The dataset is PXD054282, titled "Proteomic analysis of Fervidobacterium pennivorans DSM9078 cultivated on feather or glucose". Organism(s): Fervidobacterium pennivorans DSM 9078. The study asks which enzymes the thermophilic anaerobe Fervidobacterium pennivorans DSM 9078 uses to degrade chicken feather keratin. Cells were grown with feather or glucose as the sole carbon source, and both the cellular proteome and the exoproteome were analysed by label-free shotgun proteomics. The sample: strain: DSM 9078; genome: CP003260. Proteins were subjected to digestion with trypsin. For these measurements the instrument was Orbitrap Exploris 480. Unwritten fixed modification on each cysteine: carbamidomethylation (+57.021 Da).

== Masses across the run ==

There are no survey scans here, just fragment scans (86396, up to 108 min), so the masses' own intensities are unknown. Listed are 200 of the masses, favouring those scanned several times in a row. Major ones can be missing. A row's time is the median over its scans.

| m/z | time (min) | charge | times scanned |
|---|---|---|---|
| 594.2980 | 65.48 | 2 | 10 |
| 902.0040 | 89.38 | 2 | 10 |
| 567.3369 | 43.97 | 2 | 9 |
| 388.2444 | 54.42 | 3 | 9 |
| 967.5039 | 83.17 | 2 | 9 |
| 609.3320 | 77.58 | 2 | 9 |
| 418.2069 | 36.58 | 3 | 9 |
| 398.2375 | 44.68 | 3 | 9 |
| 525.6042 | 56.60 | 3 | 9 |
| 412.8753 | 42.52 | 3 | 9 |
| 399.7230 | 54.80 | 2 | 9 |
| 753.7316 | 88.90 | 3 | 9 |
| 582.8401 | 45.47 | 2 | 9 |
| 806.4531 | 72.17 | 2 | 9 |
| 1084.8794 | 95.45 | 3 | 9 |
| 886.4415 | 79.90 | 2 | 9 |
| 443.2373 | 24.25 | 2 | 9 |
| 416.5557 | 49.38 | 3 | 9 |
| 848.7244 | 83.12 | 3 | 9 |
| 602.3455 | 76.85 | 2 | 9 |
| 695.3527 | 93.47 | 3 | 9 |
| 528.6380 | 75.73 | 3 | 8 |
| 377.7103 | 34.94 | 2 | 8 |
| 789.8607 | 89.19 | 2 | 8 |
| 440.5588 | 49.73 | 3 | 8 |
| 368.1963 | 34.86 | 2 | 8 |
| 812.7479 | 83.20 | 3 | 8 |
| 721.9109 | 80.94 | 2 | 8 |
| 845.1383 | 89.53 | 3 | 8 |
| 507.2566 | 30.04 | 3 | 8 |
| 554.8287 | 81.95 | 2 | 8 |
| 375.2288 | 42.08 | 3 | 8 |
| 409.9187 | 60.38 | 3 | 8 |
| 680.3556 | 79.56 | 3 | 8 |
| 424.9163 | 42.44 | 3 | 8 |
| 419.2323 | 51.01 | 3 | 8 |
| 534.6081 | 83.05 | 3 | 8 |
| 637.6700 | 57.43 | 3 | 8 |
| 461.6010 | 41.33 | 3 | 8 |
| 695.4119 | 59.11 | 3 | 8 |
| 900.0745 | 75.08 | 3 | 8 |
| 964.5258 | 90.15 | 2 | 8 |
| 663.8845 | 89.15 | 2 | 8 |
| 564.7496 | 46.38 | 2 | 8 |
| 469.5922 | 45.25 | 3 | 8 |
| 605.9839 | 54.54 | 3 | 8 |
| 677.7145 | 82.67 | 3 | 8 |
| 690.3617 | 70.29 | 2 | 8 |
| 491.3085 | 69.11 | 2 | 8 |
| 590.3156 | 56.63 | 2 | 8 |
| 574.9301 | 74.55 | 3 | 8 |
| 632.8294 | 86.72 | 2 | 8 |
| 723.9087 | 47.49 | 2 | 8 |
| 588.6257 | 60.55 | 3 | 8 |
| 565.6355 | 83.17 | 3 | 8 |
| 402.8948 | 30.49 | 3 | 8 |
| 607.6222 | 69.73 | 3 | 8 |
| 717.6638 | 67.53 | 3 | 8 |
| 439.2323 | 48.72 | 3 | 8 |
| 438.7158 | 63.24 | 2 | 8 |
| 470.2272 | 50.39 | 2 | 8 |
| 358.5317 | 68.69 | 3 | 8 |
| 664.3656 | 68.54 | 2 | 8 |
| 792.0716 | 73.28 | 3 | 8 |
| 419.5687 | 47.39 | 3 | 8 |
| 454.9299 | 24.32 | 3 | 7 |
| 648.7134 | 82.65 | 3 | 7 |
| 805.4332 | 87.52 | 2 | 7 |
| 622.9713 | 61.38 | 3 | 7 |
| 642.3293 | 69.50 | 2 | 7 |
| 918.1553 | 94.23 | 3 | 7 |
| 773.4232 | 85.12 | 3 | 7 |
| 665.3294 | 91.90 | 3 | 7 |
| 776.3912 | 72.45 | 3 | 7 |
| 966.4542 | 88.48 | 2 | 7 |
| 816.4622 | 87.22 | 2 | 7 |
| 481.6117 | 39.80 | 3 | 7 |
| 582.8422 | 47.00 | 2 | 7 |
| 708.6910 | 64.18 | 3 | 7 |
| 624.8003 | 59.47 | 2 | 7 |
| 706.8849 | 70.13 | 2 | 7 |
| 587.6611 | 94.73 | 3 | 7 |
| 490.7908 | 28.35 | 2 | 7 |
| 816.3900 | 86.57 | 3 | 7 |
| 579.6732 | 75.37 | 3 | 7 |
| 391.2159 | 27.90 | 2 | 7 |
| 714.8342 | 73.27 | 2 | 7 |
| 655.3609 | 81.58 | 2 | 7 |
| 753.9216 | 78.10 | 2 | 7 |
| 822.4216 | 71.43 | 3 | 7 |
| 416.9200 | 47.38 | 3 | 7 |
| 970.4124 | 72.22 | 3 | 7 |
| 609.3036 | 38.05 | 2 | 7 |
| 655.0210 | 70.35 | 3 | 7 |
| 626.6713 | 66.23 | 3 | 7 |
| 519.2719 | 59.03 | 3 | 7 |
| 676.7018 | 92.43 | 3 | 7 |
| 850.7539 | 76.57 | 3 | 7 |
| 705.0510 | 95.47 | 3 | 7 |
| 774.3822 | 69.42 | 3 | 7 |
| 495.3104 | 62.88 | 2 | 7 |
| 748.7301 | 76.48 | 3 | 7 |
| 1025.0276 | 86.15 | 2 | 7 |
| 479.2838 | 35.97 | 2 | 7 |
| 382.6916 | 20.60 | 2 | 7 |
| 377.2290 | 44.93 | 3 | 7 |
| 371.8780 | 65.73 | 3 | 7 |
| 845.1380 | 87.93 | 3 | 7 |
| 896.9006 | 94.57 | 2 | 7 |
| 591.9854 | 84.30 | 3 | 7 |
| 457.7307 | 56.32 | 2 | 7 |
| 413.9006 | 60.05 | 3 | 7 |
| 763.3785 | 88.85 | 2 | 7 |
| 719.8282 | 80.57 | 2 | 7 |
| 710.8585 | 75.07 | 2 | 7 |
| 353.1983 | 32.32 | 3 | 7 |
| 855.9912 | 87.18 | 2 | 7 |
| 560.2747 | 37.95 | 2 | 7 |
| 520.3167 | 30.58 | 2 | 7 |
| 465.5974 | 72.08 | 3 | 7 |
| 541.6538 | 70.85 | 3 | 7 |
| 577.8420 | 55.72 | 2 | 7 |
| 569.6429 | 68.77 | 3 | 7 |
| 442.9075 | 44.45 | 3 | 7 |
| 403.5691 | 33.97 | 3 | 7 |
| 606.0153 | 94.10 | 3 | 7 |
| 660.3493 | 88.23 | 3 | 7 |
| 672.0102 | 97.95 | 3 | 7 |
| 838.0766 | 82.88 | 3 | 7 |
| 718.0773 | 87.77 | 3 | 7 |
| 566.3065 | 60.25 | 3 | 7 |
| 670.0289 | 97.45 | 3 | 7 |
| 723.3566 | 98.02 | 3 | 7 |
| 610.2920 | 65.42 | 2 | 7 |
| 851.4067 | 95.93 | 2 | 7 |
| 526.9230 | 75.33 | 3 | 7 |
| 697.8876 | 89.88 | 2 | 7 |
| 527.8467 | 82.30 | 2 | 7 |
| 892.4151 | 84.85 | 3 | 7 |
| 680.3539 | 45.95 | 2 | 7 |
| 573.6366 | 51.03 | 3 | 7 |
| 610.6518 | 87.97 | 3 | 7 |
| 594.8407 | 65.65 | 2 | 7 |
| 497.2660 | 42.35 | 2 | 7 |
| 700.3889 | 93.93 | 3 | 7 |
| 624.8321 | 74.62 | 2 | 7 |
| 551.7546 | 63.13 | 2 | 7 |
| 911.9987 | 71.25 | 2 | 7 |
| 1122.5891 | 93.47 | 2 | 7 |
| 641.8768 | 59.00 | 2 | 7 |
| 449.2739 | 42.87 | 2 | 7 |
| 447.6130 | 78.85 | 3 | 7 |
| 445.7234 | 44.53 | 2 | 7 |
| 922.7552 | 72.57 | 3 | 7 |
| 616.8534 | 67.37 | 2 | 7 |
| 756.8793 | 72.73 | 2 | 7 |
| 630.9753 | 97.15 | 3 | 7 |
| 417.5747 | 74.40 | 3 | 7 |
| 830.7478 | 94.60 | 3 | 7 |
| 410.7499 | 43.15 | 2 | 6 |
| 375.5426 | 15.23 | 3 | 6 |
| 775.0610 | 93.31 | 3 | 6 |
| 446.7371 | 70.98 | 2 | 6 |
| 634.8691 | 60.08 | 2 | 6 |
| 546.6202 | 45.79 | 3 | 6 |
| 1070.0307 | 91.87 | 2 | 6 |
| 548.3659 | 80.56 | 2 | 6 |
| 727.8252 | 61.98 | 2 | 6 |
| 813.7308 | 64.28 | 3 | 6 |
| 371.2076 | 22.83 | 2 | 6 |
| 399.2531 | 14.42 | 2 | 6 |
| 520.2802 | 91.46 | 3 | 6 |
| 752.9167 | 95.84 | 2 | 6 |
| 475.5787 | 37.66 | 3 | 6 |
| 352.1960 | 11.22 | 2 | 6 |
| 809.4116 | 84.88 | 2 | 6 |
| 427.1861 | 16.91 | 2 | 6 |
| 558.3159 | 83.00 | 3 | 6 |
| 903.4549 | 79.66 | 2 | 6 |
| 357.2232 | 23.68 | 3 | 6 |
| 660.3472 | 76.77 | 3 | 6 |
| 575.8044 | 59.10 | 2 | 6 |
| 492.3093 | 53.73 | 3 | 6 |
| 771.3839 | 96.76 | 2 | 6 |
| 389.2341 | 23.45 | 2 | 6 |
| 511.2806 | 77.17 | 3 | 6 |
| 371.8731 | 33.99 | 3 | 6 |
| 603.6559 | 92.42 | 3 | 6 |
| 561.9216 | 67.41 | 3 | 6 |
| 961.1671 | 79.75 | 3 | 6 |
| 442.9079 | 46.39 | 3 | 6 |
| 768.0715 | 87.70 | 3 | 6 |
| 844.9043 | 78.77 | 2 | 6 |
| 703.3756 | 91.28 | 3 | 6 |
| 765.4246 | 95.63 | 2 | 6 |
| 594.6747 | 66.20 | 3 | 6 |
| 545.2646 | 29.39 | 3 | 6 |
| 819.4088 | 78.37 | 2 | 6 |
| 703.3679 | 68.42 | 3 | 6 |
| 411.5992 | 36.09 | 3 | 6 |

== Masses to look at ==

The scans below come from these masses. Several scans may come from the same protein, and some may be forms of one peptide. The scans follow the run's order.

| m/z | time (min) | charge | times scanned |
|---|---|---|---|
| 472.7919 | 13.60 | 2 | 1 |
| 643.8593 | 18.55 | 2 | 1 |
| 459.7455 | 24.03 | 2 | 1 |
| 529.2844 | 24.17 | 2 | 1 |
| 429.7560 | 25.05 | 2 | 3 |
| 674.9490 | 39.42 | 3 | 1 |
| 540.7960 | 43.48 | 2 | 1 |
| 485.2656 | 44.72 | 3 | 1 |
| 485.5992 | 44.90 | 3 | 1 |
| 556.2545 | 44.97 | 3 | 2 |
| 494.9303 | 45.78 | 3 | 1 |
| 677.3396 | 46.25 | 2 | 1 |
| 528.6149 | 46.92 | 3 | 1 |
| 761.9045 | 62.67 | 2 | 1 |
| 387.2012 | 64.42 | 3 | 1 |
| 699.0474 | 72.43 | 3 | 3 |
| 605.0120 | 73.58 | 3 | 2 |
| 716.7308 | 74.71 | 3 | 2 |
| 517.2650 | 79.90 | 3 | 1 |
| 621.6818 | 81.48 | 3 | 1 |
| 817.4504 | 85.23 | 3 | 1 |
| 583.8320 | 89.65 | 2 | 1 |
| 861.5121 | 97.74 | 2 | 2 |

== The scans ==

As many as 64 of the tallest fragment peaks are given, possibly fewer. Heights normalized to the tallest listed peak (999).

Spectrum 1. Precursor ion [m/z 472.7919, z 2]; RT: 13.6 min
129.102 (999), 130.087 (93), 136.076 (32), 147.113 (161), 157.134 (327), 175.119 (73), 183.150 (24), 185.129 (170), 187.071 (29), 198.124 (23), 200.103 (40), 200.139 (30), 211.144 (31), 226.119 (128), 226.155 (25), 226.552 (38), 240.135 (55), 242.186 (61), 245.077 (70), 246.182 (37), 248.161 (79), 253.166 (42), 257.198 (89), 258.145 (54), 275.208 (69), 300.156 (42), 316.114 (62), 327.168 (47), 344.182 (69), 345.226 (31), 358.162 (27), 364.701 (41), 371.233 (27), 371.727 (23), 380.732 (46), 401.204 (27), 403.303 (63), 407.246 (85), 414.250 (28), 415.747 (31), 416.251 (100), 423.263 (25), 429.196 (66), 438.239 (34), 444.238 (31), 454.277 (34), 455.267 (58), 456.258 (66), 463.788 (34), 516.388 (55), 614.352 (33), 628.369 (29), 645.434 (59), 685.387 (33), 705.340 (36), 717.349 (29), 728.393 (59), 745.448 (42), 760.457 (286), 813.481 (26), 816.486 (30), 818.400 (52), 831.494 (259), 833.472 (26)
Interpretation: LADEIKKK 0.99
Source protein: UDP-N-acetylmuramoylalanine--D-glutamate ligase (murD, H9UEN3)
Assigned peaks: y1-H2O = 129.102 | y1-NH3 = 130.087 | y1 = 147.113 | a2 = 157.134 | b2 = 185.129 | y2-H2O = 257.198 | y2 = 275.208 | b3 = 300.156 | internal ADE = 316.114 | internal DEI = 358.162 | y6-H2O++ = 371.727 | y6++ = 380.732 | a4 = 401.204 | y3 = 403.303 | y7-H2O++ = 407.246 | y7++ = 416.251 | b4 = 429.196 | p-H2O++ = 463.788 | y4 = 516.388 | y5 = 645.434 | y6 = 760.457 | y7-H2O = 813.481 | y7 = 831.494

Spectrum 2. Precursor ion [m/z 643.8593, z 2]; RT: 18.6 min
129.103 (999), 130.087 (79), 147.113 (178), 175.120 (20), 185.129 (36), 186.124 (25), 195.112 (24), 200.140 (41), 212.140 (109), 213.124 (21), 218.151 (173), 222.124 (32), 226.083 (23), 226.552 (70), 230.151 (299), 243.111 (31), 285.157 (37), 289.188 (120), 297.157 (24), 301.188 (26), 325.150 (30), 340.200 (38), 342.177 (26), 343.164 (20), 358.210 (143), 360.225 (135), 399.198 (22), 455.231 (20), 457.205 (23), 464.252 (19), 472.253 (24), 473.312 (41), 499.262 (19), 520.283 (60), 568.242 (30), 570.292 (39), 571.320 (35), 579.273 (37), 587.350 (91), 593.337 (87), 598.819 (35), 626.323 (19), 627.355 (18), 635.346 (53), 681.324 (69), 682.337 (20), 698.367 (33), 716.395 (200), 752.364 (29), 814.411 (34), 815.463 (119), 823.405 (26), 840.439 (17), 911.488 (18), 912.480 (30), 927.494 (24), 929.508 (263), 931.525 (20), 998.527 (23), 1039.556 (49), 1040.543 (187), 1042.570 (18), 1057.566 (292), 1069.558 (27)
Interpretation: TKQNVENIAAAK 0.99
Source protein: UDP-N-acetylmuramoylalanine--D-glutamate ligase (murD, H9UEN3)
Assigned peaks: y1-H2O = 129.103 | y1-NH3 = 130.087 | y1 = 147.113 | internal IA = 185.129 | y2-H2O = 200.140 | b2-H2O = 212.140 | b2-NH3 = 213.124 | y2 = 218.151 | b2 = 230.151 | internal QN = 243.111 | y3 = 289.188 | internal NVE-H2O = 325.150 | b3-H2O = 340.200 | b6-NH3++ = 342.177 | internal NVE = 343.164 | b3 = 358.210 | y4 = 360.225 | b7-NH3++ = 399.198 | b4-NH3 = 455.231 | internal NVEN = 457.205 | b8++ = 464.252 | b4 = 472.253 | y5 = 473.312 | y10-H2O++ = 520.283 | b5 = 571.320 | y6 = 587.350 | y11++ = 593.337 | p-NH3++ = 635.346 | y7 = 716.395 | b7 = 814.411 | y8 = 815.463 | y9-NH3 = 912.480 | b8 = 927.494 | y9 = 929.508 | b9 = 998.527 | y10-H2O = 1039.556 | y10-NH3 = 1040.543 | y10 = 1057.566 | b10 = 1069.558

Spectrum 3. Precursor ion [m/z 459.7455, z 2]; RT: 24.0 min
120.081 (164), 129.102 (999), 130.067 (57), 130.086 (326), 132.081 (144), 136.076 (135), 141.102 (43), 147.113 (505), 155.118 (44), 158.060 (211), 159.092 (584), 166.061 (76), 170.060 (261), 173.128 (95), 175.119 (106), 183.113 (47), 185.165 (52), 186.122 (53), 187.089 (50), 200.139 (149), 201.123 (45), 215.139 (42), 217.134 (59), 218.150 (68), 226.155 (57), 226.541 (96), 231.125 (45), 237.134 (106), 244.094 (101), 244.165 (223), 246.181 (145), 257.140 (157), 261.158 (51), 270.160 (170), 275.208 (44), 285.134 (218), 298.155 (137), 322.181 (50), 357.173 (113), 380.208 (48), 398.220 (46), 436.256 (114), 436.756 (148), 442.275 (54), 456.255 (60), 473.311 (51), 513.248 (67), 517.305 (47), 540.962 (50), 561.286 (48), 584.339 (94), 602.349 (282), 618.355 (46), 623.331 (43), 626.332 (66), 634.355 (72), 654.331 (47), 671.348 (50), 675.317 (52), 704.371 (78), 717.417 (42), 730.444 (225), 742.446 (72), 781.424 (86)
Interpretation: HFIYNPK 0.99
Source protein: UDP-N-acetylmuramoylalanine--D-glutamate ligase (murD, H9UEN3)
Assigned peaks: Imm-F = 120.081 | y1-H2O = 129.102 | y1-NH3 = 130.086 | Imm-Y = 136.076 | y1 = 147.113 | y2-H2O = 226.155 | y2 = 244.165 | a2 = 257.140 | b2 = 285.134 | b3-H2O = 380.208 | b3 = 398.220 | b4 = 561.286 | y5 = 634.355 | y6 = 781.424

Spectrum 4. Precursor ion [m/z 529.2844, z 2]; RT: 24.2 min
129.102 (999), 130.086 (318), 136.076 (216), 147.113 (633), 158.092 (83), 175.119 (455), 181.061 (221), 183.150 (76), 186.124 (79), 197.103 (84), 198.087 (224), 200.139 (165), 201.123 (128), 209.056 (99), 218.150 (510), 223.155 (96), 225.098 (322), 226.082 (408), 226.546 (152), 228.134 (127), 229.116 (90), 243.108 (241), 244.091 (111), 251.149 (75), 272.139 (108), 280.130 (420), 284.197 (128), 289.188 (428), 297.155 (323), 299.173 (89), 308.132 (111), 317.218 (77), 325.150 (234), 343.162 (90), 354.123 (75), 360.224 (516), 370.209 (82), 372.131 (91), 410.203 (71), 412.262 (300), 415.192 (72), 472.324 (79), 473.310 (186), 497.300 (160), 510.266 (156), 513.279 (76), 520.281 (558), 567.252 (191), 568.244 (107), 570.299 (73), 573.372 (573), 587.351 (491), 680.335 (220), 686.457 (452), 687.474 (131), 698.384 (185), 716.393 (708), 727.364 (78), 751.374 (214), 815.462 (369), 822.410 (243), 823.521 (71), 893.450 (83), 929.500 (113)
Compared with scan 2, this peptide measures about 229.15 Da lighter. Recurring here: that scan's y2, y3, y4, y5, y6, y7, y8 and y9. Shifted by that mass: scan 2's b4 to 243.108 (b2 here).
Interpretation: QNVENIAAAK 0.99
Source protein: UDP-N-acetylmuramoylalanine--D-glutamate ligase (murD, H9UEN3)
Assigned peaks: y1-H2O = 129.102 | y1-NH3 = 130.086 | y1 = 147.113 | y2-H2O = 200.139 | y2-NH3 = 201.123 | y2 = 218.150 | b2-H2O = 225.098 | b2-NH3 = 226.082 | internal NI = 228.134 | internal VE = 229.116 | b2 = 243.108 | internal EN = 244.091 | y3 = 289.188 | internal NIA = 299.173 | b3-NH3 = 325.150 | internal NVE = 343.162 | y4 = 360.224 | internal NIAA = 370.209 | y5 = 473.310 | p-H2O++ = 520.281 | b5-H2O = 567.252 | y6 = 587.351 | b6-H2O = 680.335 | y7-H2O = 698.384 | y7 = 716.393 | b7-H2O = 751.374 | y8 = 815.462 | b8-H2O = 822.410 | b9-H2O = 893.450 | y9 = 929.500

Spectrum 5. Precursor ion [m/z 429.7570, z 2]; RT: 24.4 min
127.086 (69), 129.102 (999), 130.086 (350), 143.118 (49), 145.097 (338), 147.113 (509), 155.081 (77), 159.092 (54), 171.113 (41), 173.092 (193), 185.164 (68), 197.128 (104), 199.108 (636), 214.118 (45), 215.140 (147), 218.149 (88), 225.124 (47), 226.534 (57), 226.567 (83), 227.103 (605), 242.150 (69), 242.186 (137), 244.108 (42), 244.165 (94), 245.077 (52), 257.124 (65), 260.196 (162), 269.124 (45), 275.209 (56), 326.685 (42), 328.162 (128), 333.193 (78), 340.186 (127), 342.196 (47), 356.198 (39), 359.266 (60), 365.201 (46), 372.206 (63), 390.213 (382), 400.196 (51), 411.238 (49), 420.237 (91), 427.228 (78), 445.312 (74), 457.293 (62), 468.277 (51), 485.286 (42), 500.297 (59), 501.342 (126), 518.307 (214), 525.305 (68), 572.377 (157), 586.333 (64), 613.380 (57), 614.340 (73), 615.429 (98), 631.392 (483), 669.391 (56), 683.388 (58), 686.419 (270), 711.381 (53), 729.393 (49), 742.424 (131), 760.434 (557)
Interpretation: ATNAAAVLK 0.99
Source protein: UDP-N-acetylmuramoylalanine--D-glutamate ligase (murD, H9UEN3)
Assigned peaks: y1-H2O = 129.102 | y1-NH3 = 130.086 | a2 = 145.097 | y1 = 147.113 | b2-H2O = 155.081 | b2 = 173.092 | internal AAA = 214.118 | internal AAV = 242.150 | y2-H2O = 242.186 | internal NAA = 257.124 | y2 = 260.196 | b3-H2O = 269.124 | internal NAAA = 328.162 | y3 = 359.266 | y5 = 501.342 | y6 = 572.377 | y7-NH3 = 669.391 | y7 = 686.419
Apparently also in the isolation window: PELKGWK, charge 2, m/z 429.25; its peaks: b2 = 227.103 | y2 = 333.193 | b3 = 340.186 | y3 = 390.213 | y4 = 518.307 | b5 = 525.305 | y5 = 631.392 | b6 = 711.381 | y6 = 760.434

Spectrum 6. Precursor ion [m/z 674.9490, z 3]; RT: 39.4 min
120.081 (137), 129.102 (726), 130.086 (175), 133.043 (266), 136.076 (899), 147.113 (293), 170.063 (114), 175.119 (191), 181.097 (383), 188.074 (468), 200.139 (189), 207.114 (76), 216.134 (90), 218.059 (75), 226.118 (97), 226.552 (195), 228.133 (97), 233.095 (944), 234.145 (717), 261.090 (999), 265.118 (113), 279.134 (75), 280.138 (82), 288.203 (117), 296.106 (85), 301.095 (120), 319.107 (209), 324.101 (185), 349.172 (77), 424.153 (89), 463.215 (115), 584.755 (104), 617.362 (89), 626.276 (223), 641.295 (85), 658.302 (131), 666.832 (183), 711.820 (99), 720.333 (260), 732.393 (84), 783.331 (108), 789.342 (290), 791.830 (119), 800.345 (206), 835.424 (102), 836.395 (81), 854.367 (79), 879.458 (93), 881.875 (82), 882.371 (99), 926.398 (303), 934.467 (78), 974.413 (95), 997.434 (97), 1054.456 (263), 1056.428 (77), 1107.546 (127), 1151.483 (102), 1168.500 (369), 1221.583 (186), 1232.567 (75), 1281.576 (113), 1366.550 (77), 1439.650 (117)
Interpretation: MEYCGTINGAHYYNDSK 0.99
Source protein: UDP-N-acetylmuramoylalanine--D-glutamate ligase (murD, H9UEN3)
Assigned peaks: y1-H2O = 129.102 | y1-NH3 = 130.086 | Imm-C(cam) = 133.043 | Imm-Y = 136.076 | y1 = 147.113 | internal IN-CO = 200.139 | y2-H2O = 216.134 | internal CG = 218.059 | internal IN = 228.133 | a2 = 233.095 | y2 = 234.145 | b2 = 261.090 | internal YC-CO = 296.106 | internal CGT-H2O = 301.095 | internal CGT = 319.107 | internal YC = 324.101 | y3 = 349.172 | b3 = 424.153 | y4 = 463.215 | y10++ = 584.755 | y5 = 626.276 | y11++ = 641.295 | y13-NH3++ = 711.820 | y13++ = 720.333 | y6 = 789.342 | y14-NH3++ = 791.830 | y14++ = 800.345 | y15++ = 881.875 | y15++ 13C = 882.371 | y7 = 926.398 | y8 = 997.434 | y9 = 1054.456 | y10-NH3 = 1151.483 | y10 = 1168.500 | y11 = 1281.576 | y13 = 1439.650

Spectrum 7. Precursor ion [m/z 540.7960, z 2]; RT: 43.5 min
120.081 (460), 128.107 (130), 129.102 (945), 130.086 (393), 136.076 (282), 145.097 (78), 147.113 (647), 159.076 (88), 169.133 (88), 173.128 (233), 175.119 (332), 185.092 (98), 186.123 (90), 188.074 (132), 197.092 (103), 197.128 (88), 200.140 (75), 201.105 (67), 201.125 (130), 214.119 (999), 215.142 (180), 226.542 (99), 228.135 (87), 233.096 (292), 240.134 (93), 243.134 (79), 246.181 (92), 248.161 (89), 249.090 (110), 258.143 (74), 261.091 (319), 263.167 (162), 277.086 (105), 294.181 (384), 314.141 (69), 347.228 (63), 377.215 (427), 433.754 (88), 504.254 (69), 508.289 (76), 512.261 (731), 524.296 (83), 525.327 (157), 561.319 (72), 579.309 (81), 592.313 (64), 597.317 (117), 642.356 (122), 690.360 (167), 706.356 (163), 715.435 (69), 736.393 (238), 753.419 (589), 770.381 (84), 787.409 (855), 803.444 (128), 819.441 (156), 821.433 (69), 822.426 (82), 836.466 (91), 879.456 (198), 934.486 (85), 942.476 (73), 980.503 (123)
Interpretation: RVPFTADFK 0.90
Source protein: UDP-N-acetylmuramoylalanine--D-glutamate ligase (murD, H9UEN3)
Assigned peaks: Imm-F = 120.081 | y1-H2O = 129.102 | y1-NH3 = 130.086 | y1 = 147.113 | y2 = 294.181 | b7-NH3 = 770.381 | b7 = 787.409 | b8 = 934.486

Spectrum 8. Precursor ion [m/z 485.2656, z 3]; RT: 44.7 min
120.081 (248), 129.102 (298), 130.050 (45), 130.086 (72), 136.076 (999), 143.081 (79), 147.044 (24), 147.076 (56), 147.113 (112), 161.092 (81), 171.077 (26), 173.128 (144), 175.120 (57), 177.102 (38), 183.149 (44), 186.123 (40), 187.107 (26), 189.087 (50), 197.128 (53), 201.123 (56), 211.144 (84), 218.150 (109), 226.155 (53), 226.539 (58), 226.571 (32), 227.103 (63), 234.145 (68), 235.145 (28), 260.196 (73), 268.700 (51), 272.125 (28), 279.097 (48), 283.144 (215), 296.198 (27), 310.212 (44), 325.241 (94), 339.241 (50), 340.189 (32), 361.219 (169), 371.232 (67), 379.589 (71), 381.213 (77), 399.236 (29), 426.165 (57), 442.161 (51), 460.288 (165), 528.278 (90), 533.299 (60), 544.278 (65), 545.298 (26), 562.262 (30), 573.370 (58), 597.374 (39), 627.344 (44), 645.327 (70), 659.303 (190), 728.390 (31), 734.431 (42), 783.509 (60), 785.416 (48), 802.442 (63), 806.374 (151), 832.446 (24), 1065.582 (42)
Interpretation: STTVSMIHHLISK 0.90
Source protein: UDP-N-acetylmuramoylalanine--D-glutamate ligase (murD, H9UEN3)
Assigned peaks: y1-H2O = 129.102 | y1-NH3 = 130.086 | y1 = 147.113 | a2 = 161.092 | b2-H2O = 171.077 | b2 = 189.087 | y2 = 234.145 | b3-H2O = 272.125 | y9++ = 533.299 | y5 = 597.374 | y6 = 734.431 | y9 = 1065.582
Apparently also in the isolation window: YFDYYAK, charge 2, m/z 485.22; its peaks: y2 = 218.150 | y3 = 381.213 | b3 = 426.165 | y4 = 544.278 | y5 = 659.303 | y6 = 806.374

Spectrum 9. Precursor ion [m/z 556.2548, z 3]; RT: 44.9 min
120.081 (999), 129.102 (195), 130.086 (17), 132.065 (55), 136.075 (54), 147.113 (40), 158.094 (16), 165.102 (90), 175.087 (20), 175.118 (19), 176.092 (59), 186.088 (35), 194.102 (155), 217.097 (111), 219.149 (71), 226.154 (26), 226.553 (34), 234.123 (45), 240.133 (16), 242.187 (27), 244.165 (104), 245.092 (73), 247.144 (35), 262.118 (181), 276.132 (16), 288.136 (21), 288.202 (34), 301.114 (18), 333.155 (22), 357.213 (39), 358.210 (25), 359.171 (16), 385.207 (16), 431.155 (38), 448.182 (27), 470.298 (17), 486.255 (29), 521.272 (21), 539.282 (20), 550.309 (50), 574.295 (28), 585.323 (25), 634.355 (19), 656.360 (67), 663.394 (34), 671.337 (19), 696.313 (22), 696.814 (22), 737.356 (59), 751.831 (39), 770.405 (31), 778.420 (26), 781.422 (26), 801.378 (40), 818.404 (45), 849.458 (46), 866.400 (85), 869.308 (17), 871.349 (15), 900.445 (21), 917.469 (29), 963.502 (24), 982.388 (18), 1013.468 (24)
Against scan 3, the neutral mass is about 748.27 Da heavier. Shared peaks include scan 3's y1, y2, y5 and y6.
Interpretation: FQDNEDHFIYNPK 0.99
Source protein: UDP-N-acetylmuramoylalanine--D-glutamate ligase (murD, H9UEN3)
Assigned peaks: Imm-F = 120.081 | y1-H2O = 129.102 | y1-NH3 = 130.086 | Imm-Y = 136.075 | y1 = 147.113 | y2-H2O = 226.154 | y2 = 244.165 | b2 = 276.132 | y3 = 358.210 | y4 = 521.272 | y5 = 634.355 | y11++ = 696.313 | y11++ 13C = 696.814 | y6 = 781.422 | b7-NH3 = 869.308

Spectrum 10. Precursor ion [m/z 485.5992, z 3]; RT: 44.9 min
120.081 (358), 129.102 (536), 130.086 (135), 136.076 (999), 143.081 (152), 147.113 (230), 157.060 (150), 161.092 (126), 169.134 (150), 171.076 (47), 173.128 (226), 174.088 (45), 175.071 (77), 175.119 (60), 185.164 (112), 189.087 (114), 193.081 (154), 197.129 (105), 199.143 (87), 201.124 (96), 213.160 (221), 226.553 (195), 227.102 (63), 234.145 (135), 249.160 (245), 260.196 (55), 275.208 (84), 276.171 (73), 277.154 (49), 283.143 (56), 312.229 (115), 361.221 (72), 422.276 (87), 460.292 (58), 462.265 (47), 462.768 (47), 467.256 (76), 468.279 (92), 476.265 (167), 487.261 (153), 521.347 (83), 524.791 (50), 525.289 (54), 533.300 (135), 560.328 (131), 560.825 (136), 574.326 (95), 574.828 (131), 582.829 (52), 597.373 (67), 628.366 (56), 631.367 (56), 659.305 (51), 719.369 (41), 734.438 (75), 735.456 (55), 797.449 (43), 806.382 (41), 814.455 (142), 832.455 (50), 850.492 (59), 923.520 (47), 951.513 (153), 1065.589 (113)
Interpretation: STTVSMIHHLISK selected as M+1 0.99
Source protein: UDP-N-acetylmuramoylalanine--D-glutamate ligase (murD, H9UEN3)
Assigned peaks: y1-H2O = 129.102 | y1-NH3 = 130.086 | y1 = 147.113 | a2 = 161.092 | b2-H2O = 171.076 | b2 = 189.087 | y2 = 234.145 | y9-NH3++ = 524.791 | y9-NH3++ 13C = 525.289 | y9++ = 533.300 | y10-NH3++ = 574.326 | y10-NH3++ 13C = 574.828 | y10++ = 582.829 | y5 = 597.373 | y6 = 734.438 | y9 = 1065.589

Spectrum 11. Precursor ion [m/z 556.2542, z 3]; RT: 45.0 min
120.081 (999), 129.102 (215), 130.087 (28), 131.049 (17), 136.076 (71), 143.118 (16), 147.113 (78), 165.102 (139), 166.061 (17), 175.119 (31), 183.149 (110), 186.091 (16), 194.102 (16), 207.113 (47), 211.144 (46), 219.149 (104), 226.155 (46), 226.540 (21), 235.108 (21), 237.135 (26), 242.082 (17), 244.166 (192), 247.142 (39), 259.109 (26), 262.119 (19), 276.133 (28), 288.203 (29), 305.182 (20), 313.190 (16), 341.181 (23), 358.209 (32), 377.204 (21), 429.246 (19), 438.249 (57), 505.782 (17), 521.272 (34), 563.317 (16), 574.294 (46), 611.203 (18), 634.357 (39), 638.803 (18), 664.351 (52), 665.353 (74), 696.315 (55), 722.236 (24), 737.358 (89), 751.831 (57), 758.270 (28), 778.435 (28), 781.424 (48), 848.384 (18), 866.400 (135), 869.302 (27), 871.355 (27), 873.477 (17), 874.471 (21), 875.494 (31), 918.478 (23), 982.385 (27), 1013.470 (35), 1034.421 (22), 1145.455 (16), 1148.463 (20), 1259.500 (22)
The same precursor as scan 9 and at about the same time. The peaks in common include that scan's b2, y1, y2, y3, y4, y5, y6 and y11++.
Interpretation: FQDNEDHFIYNPK 0.99
Source protein: UDP-N-acetylmuramoylalanine--D-glutamate ligase (murD, H9UEN3)
Assigned peaks: Imm-F = 120.081 | y1-H2O = 129.102 | y1-NH3 = 130.087 | Imm-Y = 136.076 | y1 = 147.113 | y2-H2O = 226.155 | y2 = 244.166 | b2-NH3 = 259.109 | b2 = 276.133 | y3-NH3 = 341.181 | y3 = 358.209 | y4 = 521.272 | y5 = 634.357 | y10++ = 638.803 | y11++ = 696.315 | y6 = 781.424 | b7-NH3 = 869.302 | y7 = 918.478

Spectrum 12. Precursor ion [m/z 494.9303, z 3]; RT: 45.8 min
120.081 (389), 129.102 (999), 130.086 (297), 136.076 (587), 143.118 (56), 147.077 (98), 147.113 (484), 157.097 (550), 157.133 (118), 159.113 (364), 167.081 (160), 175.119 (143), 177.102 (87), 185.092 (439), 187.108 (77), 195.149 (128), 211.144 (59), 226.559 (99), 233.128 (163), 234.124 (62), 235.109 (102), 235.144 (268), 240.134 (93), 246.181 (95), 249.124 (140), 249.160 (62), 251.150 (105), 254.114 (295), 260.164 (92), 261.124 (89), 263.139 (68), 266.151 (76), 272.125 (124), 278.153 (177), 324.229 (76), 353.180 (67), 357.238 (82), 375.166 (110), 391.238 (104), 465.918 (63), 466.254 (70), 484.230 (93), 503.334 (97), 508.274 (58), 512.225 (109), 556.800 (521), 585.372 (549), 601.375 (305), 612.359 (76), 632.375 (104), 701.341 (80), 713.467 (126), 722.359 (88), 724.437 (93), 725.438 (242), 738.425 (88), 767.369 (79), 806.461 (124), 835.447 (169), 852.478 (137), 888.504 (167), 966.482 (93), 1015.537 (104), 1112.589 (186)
Interpretation: SPSVPYNHPILMK 0.99
Source protein: UDP-N-acetylmuramoylalanine--D-glutamate ligase (murD, H9UEN3)
Assigned peaks: y1-H2O = 129.102 | y1-NH3 = 130.086 | Imm-Y = 136.076 | y1 = 147.113 | a2 = 157.097 | internal SV-CO = 159.113 | b2-H2O = 167.081 | b2 = 185.092 | internal SV = 187.108 | internal PI = 211.144 | b3-H2O = 254.114 | y2-NH3 = 261.124 | b3 = 272.125 | y2 = 278.153 | internal PIL = 324.229 | b4-H2O = 353.180 | internal PYN = 375.166 | y3 = 391.238 | y12+++ = 465.918 | y12+++ 13C = 466.254 | y8++ = 508.274 | internal PYNH = 512.225 | y9++ = 556.800 | y5 = 601.375 | internal PYNHPI = 722.359 | y7-NH3 = 835.447 | y7 = 852.478 | y8 = 1015.537 | y9 = 1112.589

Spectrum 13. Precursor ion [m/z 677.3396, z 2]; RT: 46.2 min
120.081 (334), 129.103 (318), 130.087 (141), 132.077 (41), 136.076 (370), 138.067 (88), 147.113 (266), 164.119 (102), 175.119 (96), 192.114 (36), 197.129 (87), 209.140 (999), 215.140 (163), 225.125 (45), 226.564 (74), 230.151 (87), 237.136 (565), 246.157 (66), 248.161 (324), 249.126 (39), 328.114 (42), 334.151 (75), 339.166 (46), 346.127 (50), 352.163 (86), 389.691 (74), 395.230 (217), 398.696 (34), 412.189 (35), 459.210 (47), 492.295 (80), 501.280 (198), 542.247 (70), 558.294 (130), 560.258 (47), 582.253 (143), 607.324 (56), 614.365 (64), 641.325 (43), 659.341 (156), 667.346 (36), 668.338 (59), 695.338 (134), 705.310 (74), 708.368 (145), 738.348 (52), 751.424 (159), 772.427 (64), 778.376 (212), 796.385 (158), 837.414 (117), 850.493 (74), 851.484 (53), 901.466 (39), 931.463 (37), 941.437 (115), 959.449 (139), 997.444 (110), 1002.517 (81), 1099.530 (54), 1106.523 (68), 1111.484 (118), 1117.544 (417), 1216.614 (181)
Interpretation: HVDTEITYFTK 0.99
Source protein: UDP-N-acetylmuramoylalanine--D-glutamate ligase (murD, H9UEN3)
Assigned peaks: Imm-F = 120.081 | y1-H2O = 129.103 | y1-NH3 = 130.087 | Imm-Y = 136.076 | y1 = 147.113 | internal IT-H2O = 197.129 | a2 = 209.140 | internal IT = 215.140 | y2-H2O = 230.151 | b2 = 237.136 | y2 = 248.161 | internal FT = 249.126 | internal DTE-H2O = 328.114 | b3-H2O = 334.151 | b6-H2O++ = 339.166 | internal DTE = 346.127 | b3 = 352.163 | b7-H2O++ = 389.691 | y3 = 395.230 | b7++ = 398.696 | internal TYF = 412.189 | internal DTEI = 459.210 | y4 = 558.294 | b5 = 582.253 | y5-H2O = 641.325 | y5 = 659.341 | a6 = 667.346 | p-H2O++ = 668.338 | b6 = 695.338 | y6 = 772.427 | b7-H2O = 778.376 | b7 = 796.385 | y7 = 901.466 | b8-H2O = 941.437 | b8 = 959.449 | y8 = 1002.517 | y9-H2O = 1099.530 | b9 = 1106.523 | y9 = 1117.544 | y10 = 1216.614

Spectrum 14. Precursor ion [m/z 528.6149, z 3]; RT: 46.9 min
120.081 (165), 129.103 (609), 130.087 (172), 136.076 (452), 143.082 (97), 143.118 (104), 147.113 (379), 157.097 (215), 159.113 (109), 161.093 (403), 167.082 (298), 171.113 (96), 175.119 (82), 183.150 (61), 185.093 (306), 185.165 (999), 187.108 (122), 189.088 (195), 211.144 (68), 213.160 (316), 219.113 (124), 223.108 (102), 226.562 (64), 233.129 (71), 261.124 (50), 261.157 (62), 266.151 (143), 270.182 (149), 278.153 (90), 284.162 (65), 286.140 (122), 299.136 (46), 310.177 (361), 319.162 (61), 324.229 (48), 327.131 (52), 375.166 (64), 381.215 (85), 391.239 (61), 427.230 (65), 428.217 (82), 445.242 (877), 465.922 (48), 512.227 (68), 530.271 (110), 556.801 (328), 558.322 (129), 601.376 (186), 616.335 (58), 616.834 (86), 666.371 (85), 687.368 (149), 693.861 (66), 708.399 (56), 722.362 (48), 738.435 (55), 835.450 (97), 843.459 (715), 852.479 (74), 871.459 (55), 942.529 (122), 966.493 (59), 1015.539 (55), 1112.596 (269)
Against scan 12, the neutral mass is about 101.05 Da heavier. Shared peaks include that scan's y2, y3, y5, y7, y8, y9, y9++ and y12+++. Moved by the same mass: scan 12's b2 to 286.140 (b3 here).
Interpretation: TSPSVPYNHPILMK 0.99
Source protein: UDP-N-acetylmuramoylalanine--D-glutamate ligase (murD, H9UEN3)
Assigned peaks: y1-H2O = 129.103 | y1-NH3 = 130.087 | Imm-Y = 136.076 | y1 = 147.113 | a2 = 161.093 | b2 = 189.088 | internal PSV-H2O = 266.151 | y2 = 278.153 | internal PSV = 284.162 | b3 = 286.140 | internal PIL = 324.229 | internal PYN = 375.166 | internal PSVP = 381.215 | y3 = 391.239 | y12+++ = 465.922 | internal PYNH = 512.227 | y9++ = 556.801 | y5 = 601.376 | internal PYNHPI = 722.362 | y6 = 738.435 | y7-NH3 = 835.450 | y7 = 852.479 | y8 = 1015.539 | y9 = 1112.596

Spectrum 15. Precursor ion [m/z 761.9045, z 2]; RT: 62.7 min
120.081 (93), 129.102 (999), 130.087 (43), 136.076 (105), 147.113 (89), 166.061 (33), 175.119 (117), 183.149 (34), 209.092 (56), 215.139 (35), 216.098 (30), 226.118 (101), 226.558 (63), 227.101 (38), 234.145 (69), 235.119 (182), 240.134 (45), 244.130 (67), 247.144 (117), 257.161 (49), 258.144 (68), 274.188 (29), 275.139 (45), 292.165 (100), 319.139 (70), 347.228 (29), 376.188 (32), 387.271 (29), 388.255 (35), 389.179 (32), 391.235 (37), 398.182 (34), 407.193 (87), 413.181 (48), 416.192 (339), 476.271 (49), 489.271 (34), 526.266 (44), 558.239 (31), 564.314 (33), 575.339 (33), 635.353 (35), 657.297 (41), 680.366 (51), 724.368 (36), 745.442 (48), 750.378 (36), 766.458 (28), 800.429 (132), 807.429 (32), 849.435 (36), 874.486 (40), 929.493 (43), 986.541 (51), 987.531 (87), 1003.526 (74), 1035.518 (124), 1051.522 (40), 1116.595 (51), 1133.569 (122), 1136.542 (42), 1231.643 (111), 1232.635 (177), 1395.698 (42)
Interpretation: YKDIEEAVVEISK 0.99
Source protein: UDP-N-acetylmuramoylalanine--D-glutamate ligase (murD, H9UEN3)
Assigned peaks: y1-H2O = 129.102 | y1-NH3 = 130.087 | Imm-Y = 136.076 | y1 = 147.113 | y2 = 234.145 | b2-NH3 = 275.139 | b2 = 292.165 | y3 = 347.228 | b3-H2O = 389.179 | b3 = 407.193 | b7-H2O++ = 416.192 | y4 = 476.271 | y5 = 575.339 | y12++ = 680.366 | y7 = 745.442 | y8 = 874.486 | y9 = 1003.526 | y11 = 1231.643

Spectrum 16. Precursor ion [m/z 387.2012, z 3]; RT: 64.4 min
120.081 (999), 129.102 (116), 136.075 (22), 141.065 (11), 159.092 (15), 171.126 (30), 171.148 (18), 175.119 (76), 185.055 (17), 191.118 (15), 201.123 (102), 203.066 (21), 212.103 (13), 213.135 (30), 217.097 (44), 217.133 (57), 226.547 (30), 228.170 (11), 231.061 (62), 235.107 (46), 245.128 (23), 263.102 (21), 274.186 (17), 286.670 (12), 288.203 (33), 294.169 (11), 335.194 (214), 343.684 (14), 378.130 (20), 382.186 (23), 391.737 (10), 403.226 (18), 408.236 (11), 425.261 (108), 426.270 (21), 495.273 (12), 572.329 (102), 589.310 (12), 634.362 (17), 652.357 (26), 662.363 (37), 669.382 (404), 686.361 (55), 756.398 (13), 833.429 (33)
Interpretation: FDDIPFHIR 0.99
Source protein: UDP-N-acetylmuramoylalanine--D-glutamate ligase (murD, H9UEN3)
Assigned peaks: Imm-F = 120.081 | y1 = 175.119 | internal DD-CO = 203.066 | y3++ = 213.135 | internal PF-CO = 217.133 | internal DD = 231.061 | a2 = 235.107 | internal PF = 245.128 | b2 = 263.102 | y4++ = 286.670 | y2 = 288.203 | y5++ = 335.194 | b3 = 378.130 | internal PFH = 382.186 | y6++ = 391.737 | y3-NH3 = 408.236 | y3 = 425.261 | internal IPFH = 495.273 | y4 = 572.329 | y5-NH3 = 652.357 | y5 = 669.382

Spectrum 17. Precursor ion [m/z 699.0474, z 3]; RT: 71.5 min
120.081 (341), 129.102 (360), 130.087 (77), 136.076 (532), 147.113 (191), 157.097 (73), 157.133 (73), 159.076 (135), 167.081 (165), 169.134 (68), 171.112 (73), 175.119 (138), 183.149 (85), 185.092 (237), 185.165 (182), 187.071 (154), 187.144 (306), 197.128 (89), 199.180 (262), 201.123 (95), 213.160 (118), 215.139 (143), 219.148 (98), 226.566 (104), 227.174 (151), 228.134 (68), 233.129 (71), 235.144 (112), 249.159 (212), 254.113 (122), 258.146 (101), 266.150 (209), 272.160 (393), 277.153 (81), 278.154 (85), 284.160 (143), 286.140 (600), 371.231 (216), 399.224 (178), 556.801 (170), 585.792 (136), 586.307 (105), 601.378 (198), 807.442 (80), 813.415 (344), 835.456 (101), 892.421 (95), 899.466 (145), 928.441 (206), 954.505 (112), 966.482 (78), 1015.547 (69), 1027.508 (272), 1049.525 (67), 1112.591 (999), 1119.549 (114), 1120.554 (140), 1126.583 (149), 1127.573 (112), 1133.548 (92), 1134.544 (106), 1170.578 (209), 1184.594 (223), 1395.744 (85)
Compared with scan 14, this peptide measures about 511.30 Da heavier. Recurring here: that scan's y1, y2, y5, y8, y9 and y9++.
Interpretation: ADVILTSPSVPYNHPILMK 0.99
Source protein: UDP-N-acetylmuramoylalanine--D-glutamate ligase (murD, H9UEN3)
Assigned peaks: y1-H2O = 129.102 | y1-NH3 = 130.087 | Imm-Y = 136.076 | y1 = 147.113 | a2 = 159.076 | b2 = 187.071 | a3 = 258.146 | internal PSV-H2O = 266.150 | y2 = 278.154 | internal PSV = 284.160 | b3 = 286.140 | a4 = 371.231 | b4 = 399.224 | y9++ = 556.801 | y5 = 601.378 | y7-NH3 = 835.456 | y8 = 1015.547 | y9 = 1112.591 | y12 = 1395.744

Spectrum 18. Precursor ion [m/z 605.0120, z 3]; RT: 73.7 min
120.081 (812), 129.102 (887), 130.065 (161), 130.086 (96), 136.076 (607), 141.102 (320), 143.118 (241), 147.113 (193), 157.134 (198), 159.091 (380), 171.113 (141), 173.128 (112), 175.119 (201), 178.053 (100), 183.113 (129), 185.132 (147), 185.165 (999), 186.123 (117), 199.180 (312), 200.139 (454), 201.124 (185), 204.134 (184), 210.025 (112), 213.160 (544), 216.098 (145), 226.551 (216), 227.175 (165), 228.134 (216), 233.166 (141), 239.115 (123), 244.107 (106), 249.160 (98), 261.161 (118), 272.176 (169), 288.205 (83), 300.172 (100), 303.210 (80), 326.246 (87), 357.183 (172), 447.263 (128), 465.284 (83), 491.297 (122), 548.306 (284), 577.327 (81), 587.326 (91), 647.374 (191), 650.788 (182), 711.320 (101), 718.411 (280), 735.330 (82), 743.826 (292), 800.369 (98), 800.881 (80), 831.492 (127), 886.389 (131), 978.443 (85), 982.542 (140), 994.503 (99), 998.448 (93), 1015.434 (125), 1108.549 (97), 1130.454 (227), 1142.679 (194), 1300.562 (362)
Interpretation: NLEWKPTIIAVTGSVGK 0.99
Source protein: UDP-N-acetylmuramoylalanine--D-glutamate ligase (murD, H9UEN3)
Assigned peaks: y1-H2O = 129.102 | y1-NH3 = 130.086 | y1 = 147.113 | Imm-W = 159.091 | y2-H2O = 186.123 | a2 = 200.139 | y2 = 204.134 | b2 = 228.134 | b3 = 357.183 | y5 = 447.263 | y6 = 548.306 | y7 = 647.374 | y8 = 718.411 | y9 = 831.492 | b8 = 982.542 | y12 = 1142.679

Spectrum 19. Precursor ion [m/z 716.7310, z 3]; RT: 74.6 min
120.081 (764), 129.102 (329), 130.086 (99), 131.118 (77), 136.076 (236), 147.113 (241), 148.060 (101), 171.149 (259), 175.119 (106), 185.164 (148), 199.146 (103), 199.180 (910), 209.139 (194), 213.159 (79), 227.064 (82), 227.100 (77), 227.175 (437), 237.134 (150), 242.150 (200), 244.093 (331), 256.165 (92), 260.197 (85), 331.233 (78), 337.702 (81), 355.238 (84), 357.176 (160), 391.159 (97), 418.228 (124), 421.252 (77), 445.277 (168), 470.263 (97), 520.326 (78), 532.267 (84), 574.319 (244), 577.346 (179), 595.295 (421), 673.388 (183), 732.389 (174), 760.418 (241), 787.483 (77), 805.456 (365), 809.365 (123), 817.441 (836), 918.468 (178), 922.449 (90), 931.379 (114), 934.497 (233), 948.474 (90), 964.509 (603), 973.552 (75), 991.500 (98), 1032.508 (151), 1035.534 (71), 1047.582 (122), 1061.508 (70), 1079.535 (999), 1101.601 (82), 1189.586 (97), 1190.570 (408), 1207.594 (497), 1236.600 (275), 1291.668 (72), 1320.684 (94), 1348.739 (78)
Interpretation: HVAIVGPIADQIEPYLKER 0.99
Source protein: UDP-N-acetylmuramoylalanine--D-glutamate ligase (murD, H9UEN3)
Assigned peaks: Imm-Y = 136.076 | y1 = 175.119 | a2 = 209.139 | b2 = 237.134 | b7++ = 337.702 | b4 = 421.252 | b5 = 520.326 | b6 = 577.346 | b8 = 787.483 | y6 = 805.456 | y7 = 934.497 | b10 = 973.552 | y8 = 1047.582 | b11 = 1101.601
Apparently also in the isolation window: ILQDFGSVENALK, charge 2, m/z 717.38; its peaks: y1 = 147.113 | b2 = 227.175 | y2 = 260.197 | y3 = 331.233 | y4 = 445.277 | b4 = 470.263 | y5 = 574.319 | y6 = 673.388 | y7 = 760.418 | y8 = 817.441 | y9 = 964.509 | y10 = 1079.535 | y11 = 1207.594 | y12 = 1320.684

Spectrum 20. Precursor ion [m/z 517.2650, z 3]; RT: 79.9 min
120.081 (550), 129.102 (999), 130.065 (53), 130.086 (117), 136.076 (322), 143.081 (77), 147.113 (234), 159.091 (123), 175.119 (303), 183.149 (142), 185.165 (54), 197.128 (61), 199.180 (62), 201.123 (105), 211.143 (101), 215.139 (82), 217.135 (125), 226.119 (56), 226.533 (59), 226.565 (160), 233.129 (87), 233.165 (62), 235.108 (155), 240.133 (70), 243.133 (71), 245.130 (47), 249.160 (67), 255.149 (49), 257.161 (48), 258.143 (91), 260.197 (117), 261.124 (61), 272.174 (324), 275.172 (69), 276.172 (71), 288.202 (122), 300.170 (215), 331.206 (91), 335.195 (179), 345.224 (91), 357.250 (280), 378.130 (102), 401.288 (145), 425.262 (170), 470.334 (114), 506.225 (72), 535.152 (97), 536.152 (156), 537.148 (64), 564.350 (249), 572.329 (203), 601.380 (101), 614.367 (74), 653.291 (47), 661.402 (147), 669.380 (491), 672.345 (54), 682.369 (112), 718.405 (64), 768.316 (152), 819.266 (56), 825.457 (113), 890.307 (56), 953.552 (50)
Against scan 16, this peptide measures about 390.19 Da heavier. The peaks in common include that scan's y1, y2, y3, y4, y5 and y5++. Moved by the same mass: that scan's b2 to 653.291 (b5 here), b3 to 768.316 (b6 here).
Interpretation: DFKFDDIPFHIR 0.99
Source protein: UDP-N-acetylmuramoylalanine--D-glutamate ligase (murD, H9UEN3)
Assigned peaks: Imm-F = 120.081 | y1 = 175.119 | a2 = 235.108 | b4-NH3++ = 261.124 | y2 = 288.202 | y5++ = 335.195 | internal FDD = 378.130 | y3 = 425.262 | internal KFDD = 506.225 | y4 = 572.329 | b5 = 653.291 | y5 = 669.380 | b6 = 768.316

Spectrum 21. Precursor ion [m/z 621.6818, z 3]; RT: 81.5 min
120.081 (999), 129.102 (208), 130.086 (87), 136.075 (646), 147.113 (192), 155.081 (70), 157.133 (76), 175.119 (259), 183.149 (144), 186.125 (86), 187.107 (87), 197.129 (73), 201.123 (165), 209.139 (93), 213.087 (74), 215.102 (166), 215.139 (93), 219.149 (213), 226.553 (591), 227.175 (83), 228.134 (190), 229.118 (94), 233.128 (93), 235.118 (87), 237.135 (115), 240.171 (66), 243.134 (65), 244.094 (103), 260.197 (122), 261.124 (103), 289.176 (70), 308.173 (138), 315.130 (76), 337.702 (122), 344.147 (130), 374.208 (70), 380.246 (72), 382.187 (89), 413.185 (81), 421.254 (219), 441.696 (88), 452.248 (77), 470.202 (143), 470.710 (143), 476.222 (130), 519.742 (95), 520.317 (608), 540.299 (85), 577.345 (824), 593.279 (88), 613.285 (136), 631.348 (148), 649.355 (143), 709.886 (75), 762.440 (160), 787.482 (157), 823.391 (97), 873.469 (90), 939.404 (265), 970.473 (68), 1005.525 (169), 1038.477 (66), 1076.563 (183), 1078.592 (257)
Against scan 19, this peptide measures about 285.15 Da lighter. Shared peaks include that scan's b2, b4, b6, b7++ and b8. Moved by the same mass: scan 19's y7 to 649.355 (y5 here), y8 to 762.440 (y6 here).
Interpretation: HVAIVGPIADQIEPYLK 0.99
Source protein: UDP-N-acetylmuramoylalanine--D-glutamate ligase (murD, H9UEN3)
Assigned peaks: y1-H2O = 129.102 | y1-NH3 = 130.086 | Imm-Y = 136.075 | y1 = 147.113 | a2 = 209.139 | b2 = 237.135 | y2 = 260.197 | b6++ = 289.176 | b3 = 308.173 | internal ADQ = 315.130 | b7++ = 337.702 | internal PYL = 374.208 | b4 = 421.254 | b6 = 577.345 | y5-H2O = 631.348 | y5 = 649.355 | y6 = 762.440 | b8 = 787.482 | y7-NH3 = 873.469 | y8 = 1005.525 | y9 = 1076.563

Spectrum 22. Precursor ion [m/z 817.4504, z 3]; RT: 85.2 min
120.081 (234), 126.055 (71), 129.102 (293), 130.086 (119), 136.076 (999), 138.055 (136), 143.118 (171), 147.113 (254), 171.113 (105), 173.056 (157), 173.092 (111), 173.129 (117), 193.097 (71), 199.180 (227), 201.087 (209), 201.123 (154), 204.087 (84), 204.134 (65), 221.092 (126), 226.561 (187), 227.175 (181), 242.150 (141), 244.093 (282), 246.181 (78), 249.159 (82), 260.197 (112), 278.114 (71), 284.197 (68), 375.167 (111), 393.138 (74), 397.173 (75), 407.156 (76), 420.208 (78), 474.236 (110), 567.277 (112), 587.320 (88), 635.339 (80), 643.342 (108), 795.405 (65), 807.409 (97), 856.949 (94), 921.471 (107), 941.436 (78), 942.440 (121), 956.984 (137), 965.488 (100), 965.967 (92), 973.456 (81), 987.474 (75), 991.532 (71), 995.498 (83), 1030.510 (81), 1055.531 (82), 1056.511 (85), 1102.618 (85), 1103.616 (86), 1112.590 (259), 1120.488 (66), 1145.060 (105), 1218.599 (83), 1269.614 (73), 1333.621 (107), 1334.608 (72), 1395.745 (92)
Compared with scan 17, this peptide measures about 355.21 Da heavier. Shared peaks include scan 17's y1, y9 and y12.
Interpretation: ILEADVILTSPSVPYNHPILMK 0.60
Source protein: UDP-N-acetylmuramoylalanine--D-glutamate ligase (murD, H9UEN3), if the peptide is right
Assigned peaks: y1-H2O = 129.102 | y1-NH3 = 130.086 | Imm-Y = 136.076 | y1 = 147.113 | a2 = 199.180 | b2 = 227.175 | internal PYN = 375.167 | internal VPYN = 474.236 | b18-NH3++ = 965.488 | y9 = 1112.590 | y12 = 1395.745
Apparently also in the isolation window: DGAYIESLGYYNPLKEPYEVK, charge 3, m/z 816.74; its peaks: b2 = 173.056 | b3 = 244.093 | y2 = 246.181 | b4 = 407.156 | y5 = 635.339 | y9 = 1102.618

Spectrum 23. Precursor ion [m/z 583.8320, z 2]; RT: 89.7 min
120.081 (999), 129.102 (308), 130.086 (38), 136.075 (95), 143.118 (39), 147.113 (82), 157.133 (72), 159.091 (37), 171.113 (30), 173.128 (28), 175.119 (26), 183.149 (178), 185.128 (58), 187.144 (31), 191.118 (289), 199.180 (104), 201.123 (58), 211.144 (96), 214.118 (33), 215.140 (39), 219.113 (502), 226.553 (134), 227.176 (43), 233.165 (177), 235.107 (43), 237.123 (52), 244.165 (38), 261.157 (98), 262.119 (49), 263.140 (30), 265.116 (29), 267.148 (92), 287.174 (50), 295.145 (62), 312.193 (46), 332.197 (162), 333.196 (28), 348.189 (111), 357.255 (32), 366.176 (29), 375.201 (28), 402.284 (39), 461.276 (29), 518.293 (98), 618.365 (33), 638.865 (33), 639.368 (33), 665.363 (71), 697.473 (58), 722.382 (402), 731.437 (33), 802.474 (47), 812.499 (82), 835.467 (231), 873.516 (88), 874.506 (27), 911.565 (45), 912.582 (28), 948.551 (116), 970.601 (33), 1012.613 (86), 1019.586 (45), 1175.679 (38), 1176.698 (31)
Interpretation: FALLGFGLSNK 0.99
Source protein: UDP-N-acetylmuramoylalanine--D-glutamate ligase (murD, H9UEN3)
Assigned peaks: Imm-F = 120.081 | y1-H2O = 129.102 | y1-NH3 = 130.086 | internal LG-CO = 143.118 | y1 = 147.113 | internal AL-CO = 157.133 | internal LG = 171.113 | internal LS-CO = 173.128 | internal AL = 185.128 | a2 = 191.118 | internal LL-CO = 199.180 | internal LS = 201.123 | b2 = 219.113 | internal LL = 227.176 | y2 = 261.157 | internal GFG = 262.119 | b3 = 332.197 | y3 = 348.189 | internal LGFG = 375.201 | y4 = 461.276 | y5 = 518.293 | y6 = 665.363 | y7 = 722.382 | y8 = 835.467 | y9 = 948.551 | y10 = 1019.586
Apparently also in the isolation window: FLPLTYTVDALRLPK, charge 3, m/z 583.01; its peaks: y2 = 244.165 | y6 = 697.473 | y7 = 812.499 | y8 = 911.565 | y9 = 1012.613 | y10 = 1175.679

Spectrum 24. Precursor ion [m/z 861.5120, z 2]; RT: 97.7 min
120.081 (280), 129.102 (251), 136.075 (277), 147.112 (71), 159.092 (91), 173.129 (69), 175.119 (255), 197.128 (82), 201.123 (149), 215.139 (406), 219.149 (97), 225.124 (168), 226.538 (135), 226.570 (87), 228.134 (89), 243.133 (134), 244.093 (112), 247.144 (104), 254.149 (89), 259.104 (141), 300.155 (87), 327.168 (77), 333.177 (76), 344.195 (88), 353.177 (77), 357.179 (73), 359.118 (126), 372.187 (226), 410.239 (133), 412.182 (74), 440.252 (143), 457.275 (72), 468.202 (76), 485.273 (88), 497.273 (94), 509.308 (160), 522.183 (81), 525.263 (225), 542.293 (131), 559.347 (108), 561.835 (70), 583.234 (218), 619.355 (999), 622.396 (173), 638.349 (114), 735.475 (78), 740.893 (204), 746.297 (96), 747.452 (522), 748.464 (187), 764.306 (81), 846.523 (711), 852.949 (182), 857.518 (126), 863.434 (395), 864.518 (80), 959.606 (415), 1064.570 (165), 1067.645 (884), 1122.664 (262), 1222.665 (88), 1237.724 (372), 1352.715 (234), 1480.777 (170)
Interpretation: LSGNIGIPIAQVLIEGK 0.50; else LSGNIGIPIAQVLLEGK 0.50
These differ only by I and L, which have the same mass.
Source protein: UDP-N-acetylmuramoylalanine--D-glutamate ligase (murD, H9UEN3)
Assigned peaks (first sequence): y1-H2O = 129.102 | y1 = 147.112 | a2 = 173.129 | b2 = 201.123 | y3 = 333.177 | a4 = 344.195 | b4 = 372.187 | a5 = 457.275 | b5 = 485.273 | b6-NH3 = 525.263 | b6 = 542.293 | y5 = 559.347 | b7-NH3 = 638.349 | y8 = 857.518 | y10 = 1067.645

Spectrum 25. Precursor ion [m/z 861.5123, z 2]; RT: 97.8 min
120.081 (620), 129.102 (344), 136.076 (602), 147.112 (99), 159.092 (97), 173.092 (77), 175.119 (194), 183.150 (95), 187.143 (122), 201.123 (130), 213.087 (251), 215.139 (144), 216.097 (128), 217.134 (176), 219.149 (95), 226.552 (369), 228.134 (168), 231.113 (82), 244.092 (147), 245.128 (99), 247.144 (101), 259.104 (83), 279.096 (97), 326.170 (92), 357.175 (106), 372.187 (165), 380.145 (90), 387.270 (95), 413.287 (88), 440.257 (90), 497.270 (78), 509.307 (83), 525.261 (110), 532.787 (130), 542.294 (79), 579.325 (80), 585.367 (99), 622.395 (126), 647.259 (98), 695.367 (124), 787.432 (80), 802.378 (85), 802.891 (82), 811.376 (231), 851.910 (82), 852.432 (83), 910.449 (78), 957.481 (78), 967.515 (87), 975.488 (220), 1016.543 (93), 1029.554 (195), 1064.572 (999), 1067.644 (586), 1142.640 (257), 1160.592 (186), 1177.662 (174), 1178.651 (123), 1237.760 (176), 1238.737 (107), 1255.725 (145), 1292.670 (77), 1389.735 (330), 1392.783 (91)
Interpretation: LSGNIGIPIAQVLIEGK 0.40; else LSGNIGIPIAQVLLEGK 0.40
These differ only by I and L, which have the same mass.
Source protein: UDP-N-acetylmuramoylalanine--D-glutamate ligase (murD, H9UEN3), if the peptide is right
Assigned peaks (first sequence): y1-H2O = 129.102 | y1 = 147.112 | b2 = 201.123 | b4 = 372.187 | b6-NH3 = 525.261 | b6 = 542.294 | y10 = 1067.644 | y12 = 1237.760

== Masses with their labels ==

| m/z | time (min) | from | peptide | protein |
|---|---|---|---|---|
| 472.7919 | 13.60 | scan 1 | LADEIKKK | murD |
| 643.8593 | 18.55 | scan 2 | TKQNVENIAAAK | murD |
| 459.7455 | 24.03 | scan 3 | HFIYNPK | murD |
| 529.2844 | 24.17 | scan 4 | QNVENIAAAK | murD |
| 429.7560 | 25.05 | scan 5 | ATNAAAVLK | murD |
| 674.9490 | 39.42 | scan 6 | MEYCGTINGAHYYNDSK | murD |
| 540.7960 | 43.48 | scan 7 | RVPFTADFK | murD |
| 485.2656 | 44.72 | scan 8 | STTVSMIHHLISK | murD |
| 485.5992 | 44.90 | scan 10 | STTVSMIHHLISK selected as M+1 | murD |
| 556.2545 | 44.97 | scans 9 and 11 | FQDNEDHFIYNPK | murD |
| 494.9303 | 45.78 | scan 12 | SPSVPYNHPILMK | murD |
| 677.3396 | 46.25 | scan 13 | HVDTEITYFTK | murD |
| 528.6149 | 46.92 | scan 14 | TSPSVPYNHPILMK | murD |
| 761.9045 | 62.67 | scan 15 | YKDIEEAVVEISK | murD |
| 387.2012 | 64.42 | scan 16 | FDDIPFHIR | murD |
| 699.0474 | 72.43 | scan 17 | ADVILTSPSVPYNHPILMK | murD |
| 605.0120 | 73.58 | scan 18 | NLEWKPTIIAVTGSVGK | murD |
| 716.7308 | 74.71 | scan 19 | HVAIVGPIADQIEPYLKER | murD |
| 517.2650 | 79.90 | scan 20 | DFKFDDIPFHIR | murD |
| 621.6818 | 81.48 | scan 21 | HVAIVGPIADQIEPYLK | murD |
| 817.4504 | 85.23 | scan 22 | ILEADVILTSPSVPYNHPILMK (uncertain) | murD, if the peptide is right |
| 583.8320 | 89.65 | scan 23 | FALLGFGLSNK | murD |
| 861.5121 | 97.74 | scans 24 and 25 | LSGNIGIPIAQVLIEGK (I or L uncertain) | murD |

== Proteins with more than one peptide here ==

- Scans 1, 2, 3, 4, 5, 6, 7, 8, 9, 10, 11, 12, 13, 14, 15, 16, 17, 18, 19, 20, 21, 23 and 24: 21 peptides of UDP-N-acetylmuramoylalanine--D-glutamate ligase (murD, H9UEN3). These scans cover residues 3-13, 61-79, 86-126, 132-148, 202-214, 229-258, 283-308, 333-340, 343-361 and 368-380 of its 420 residues. Scans 22 and 25 may belong here too.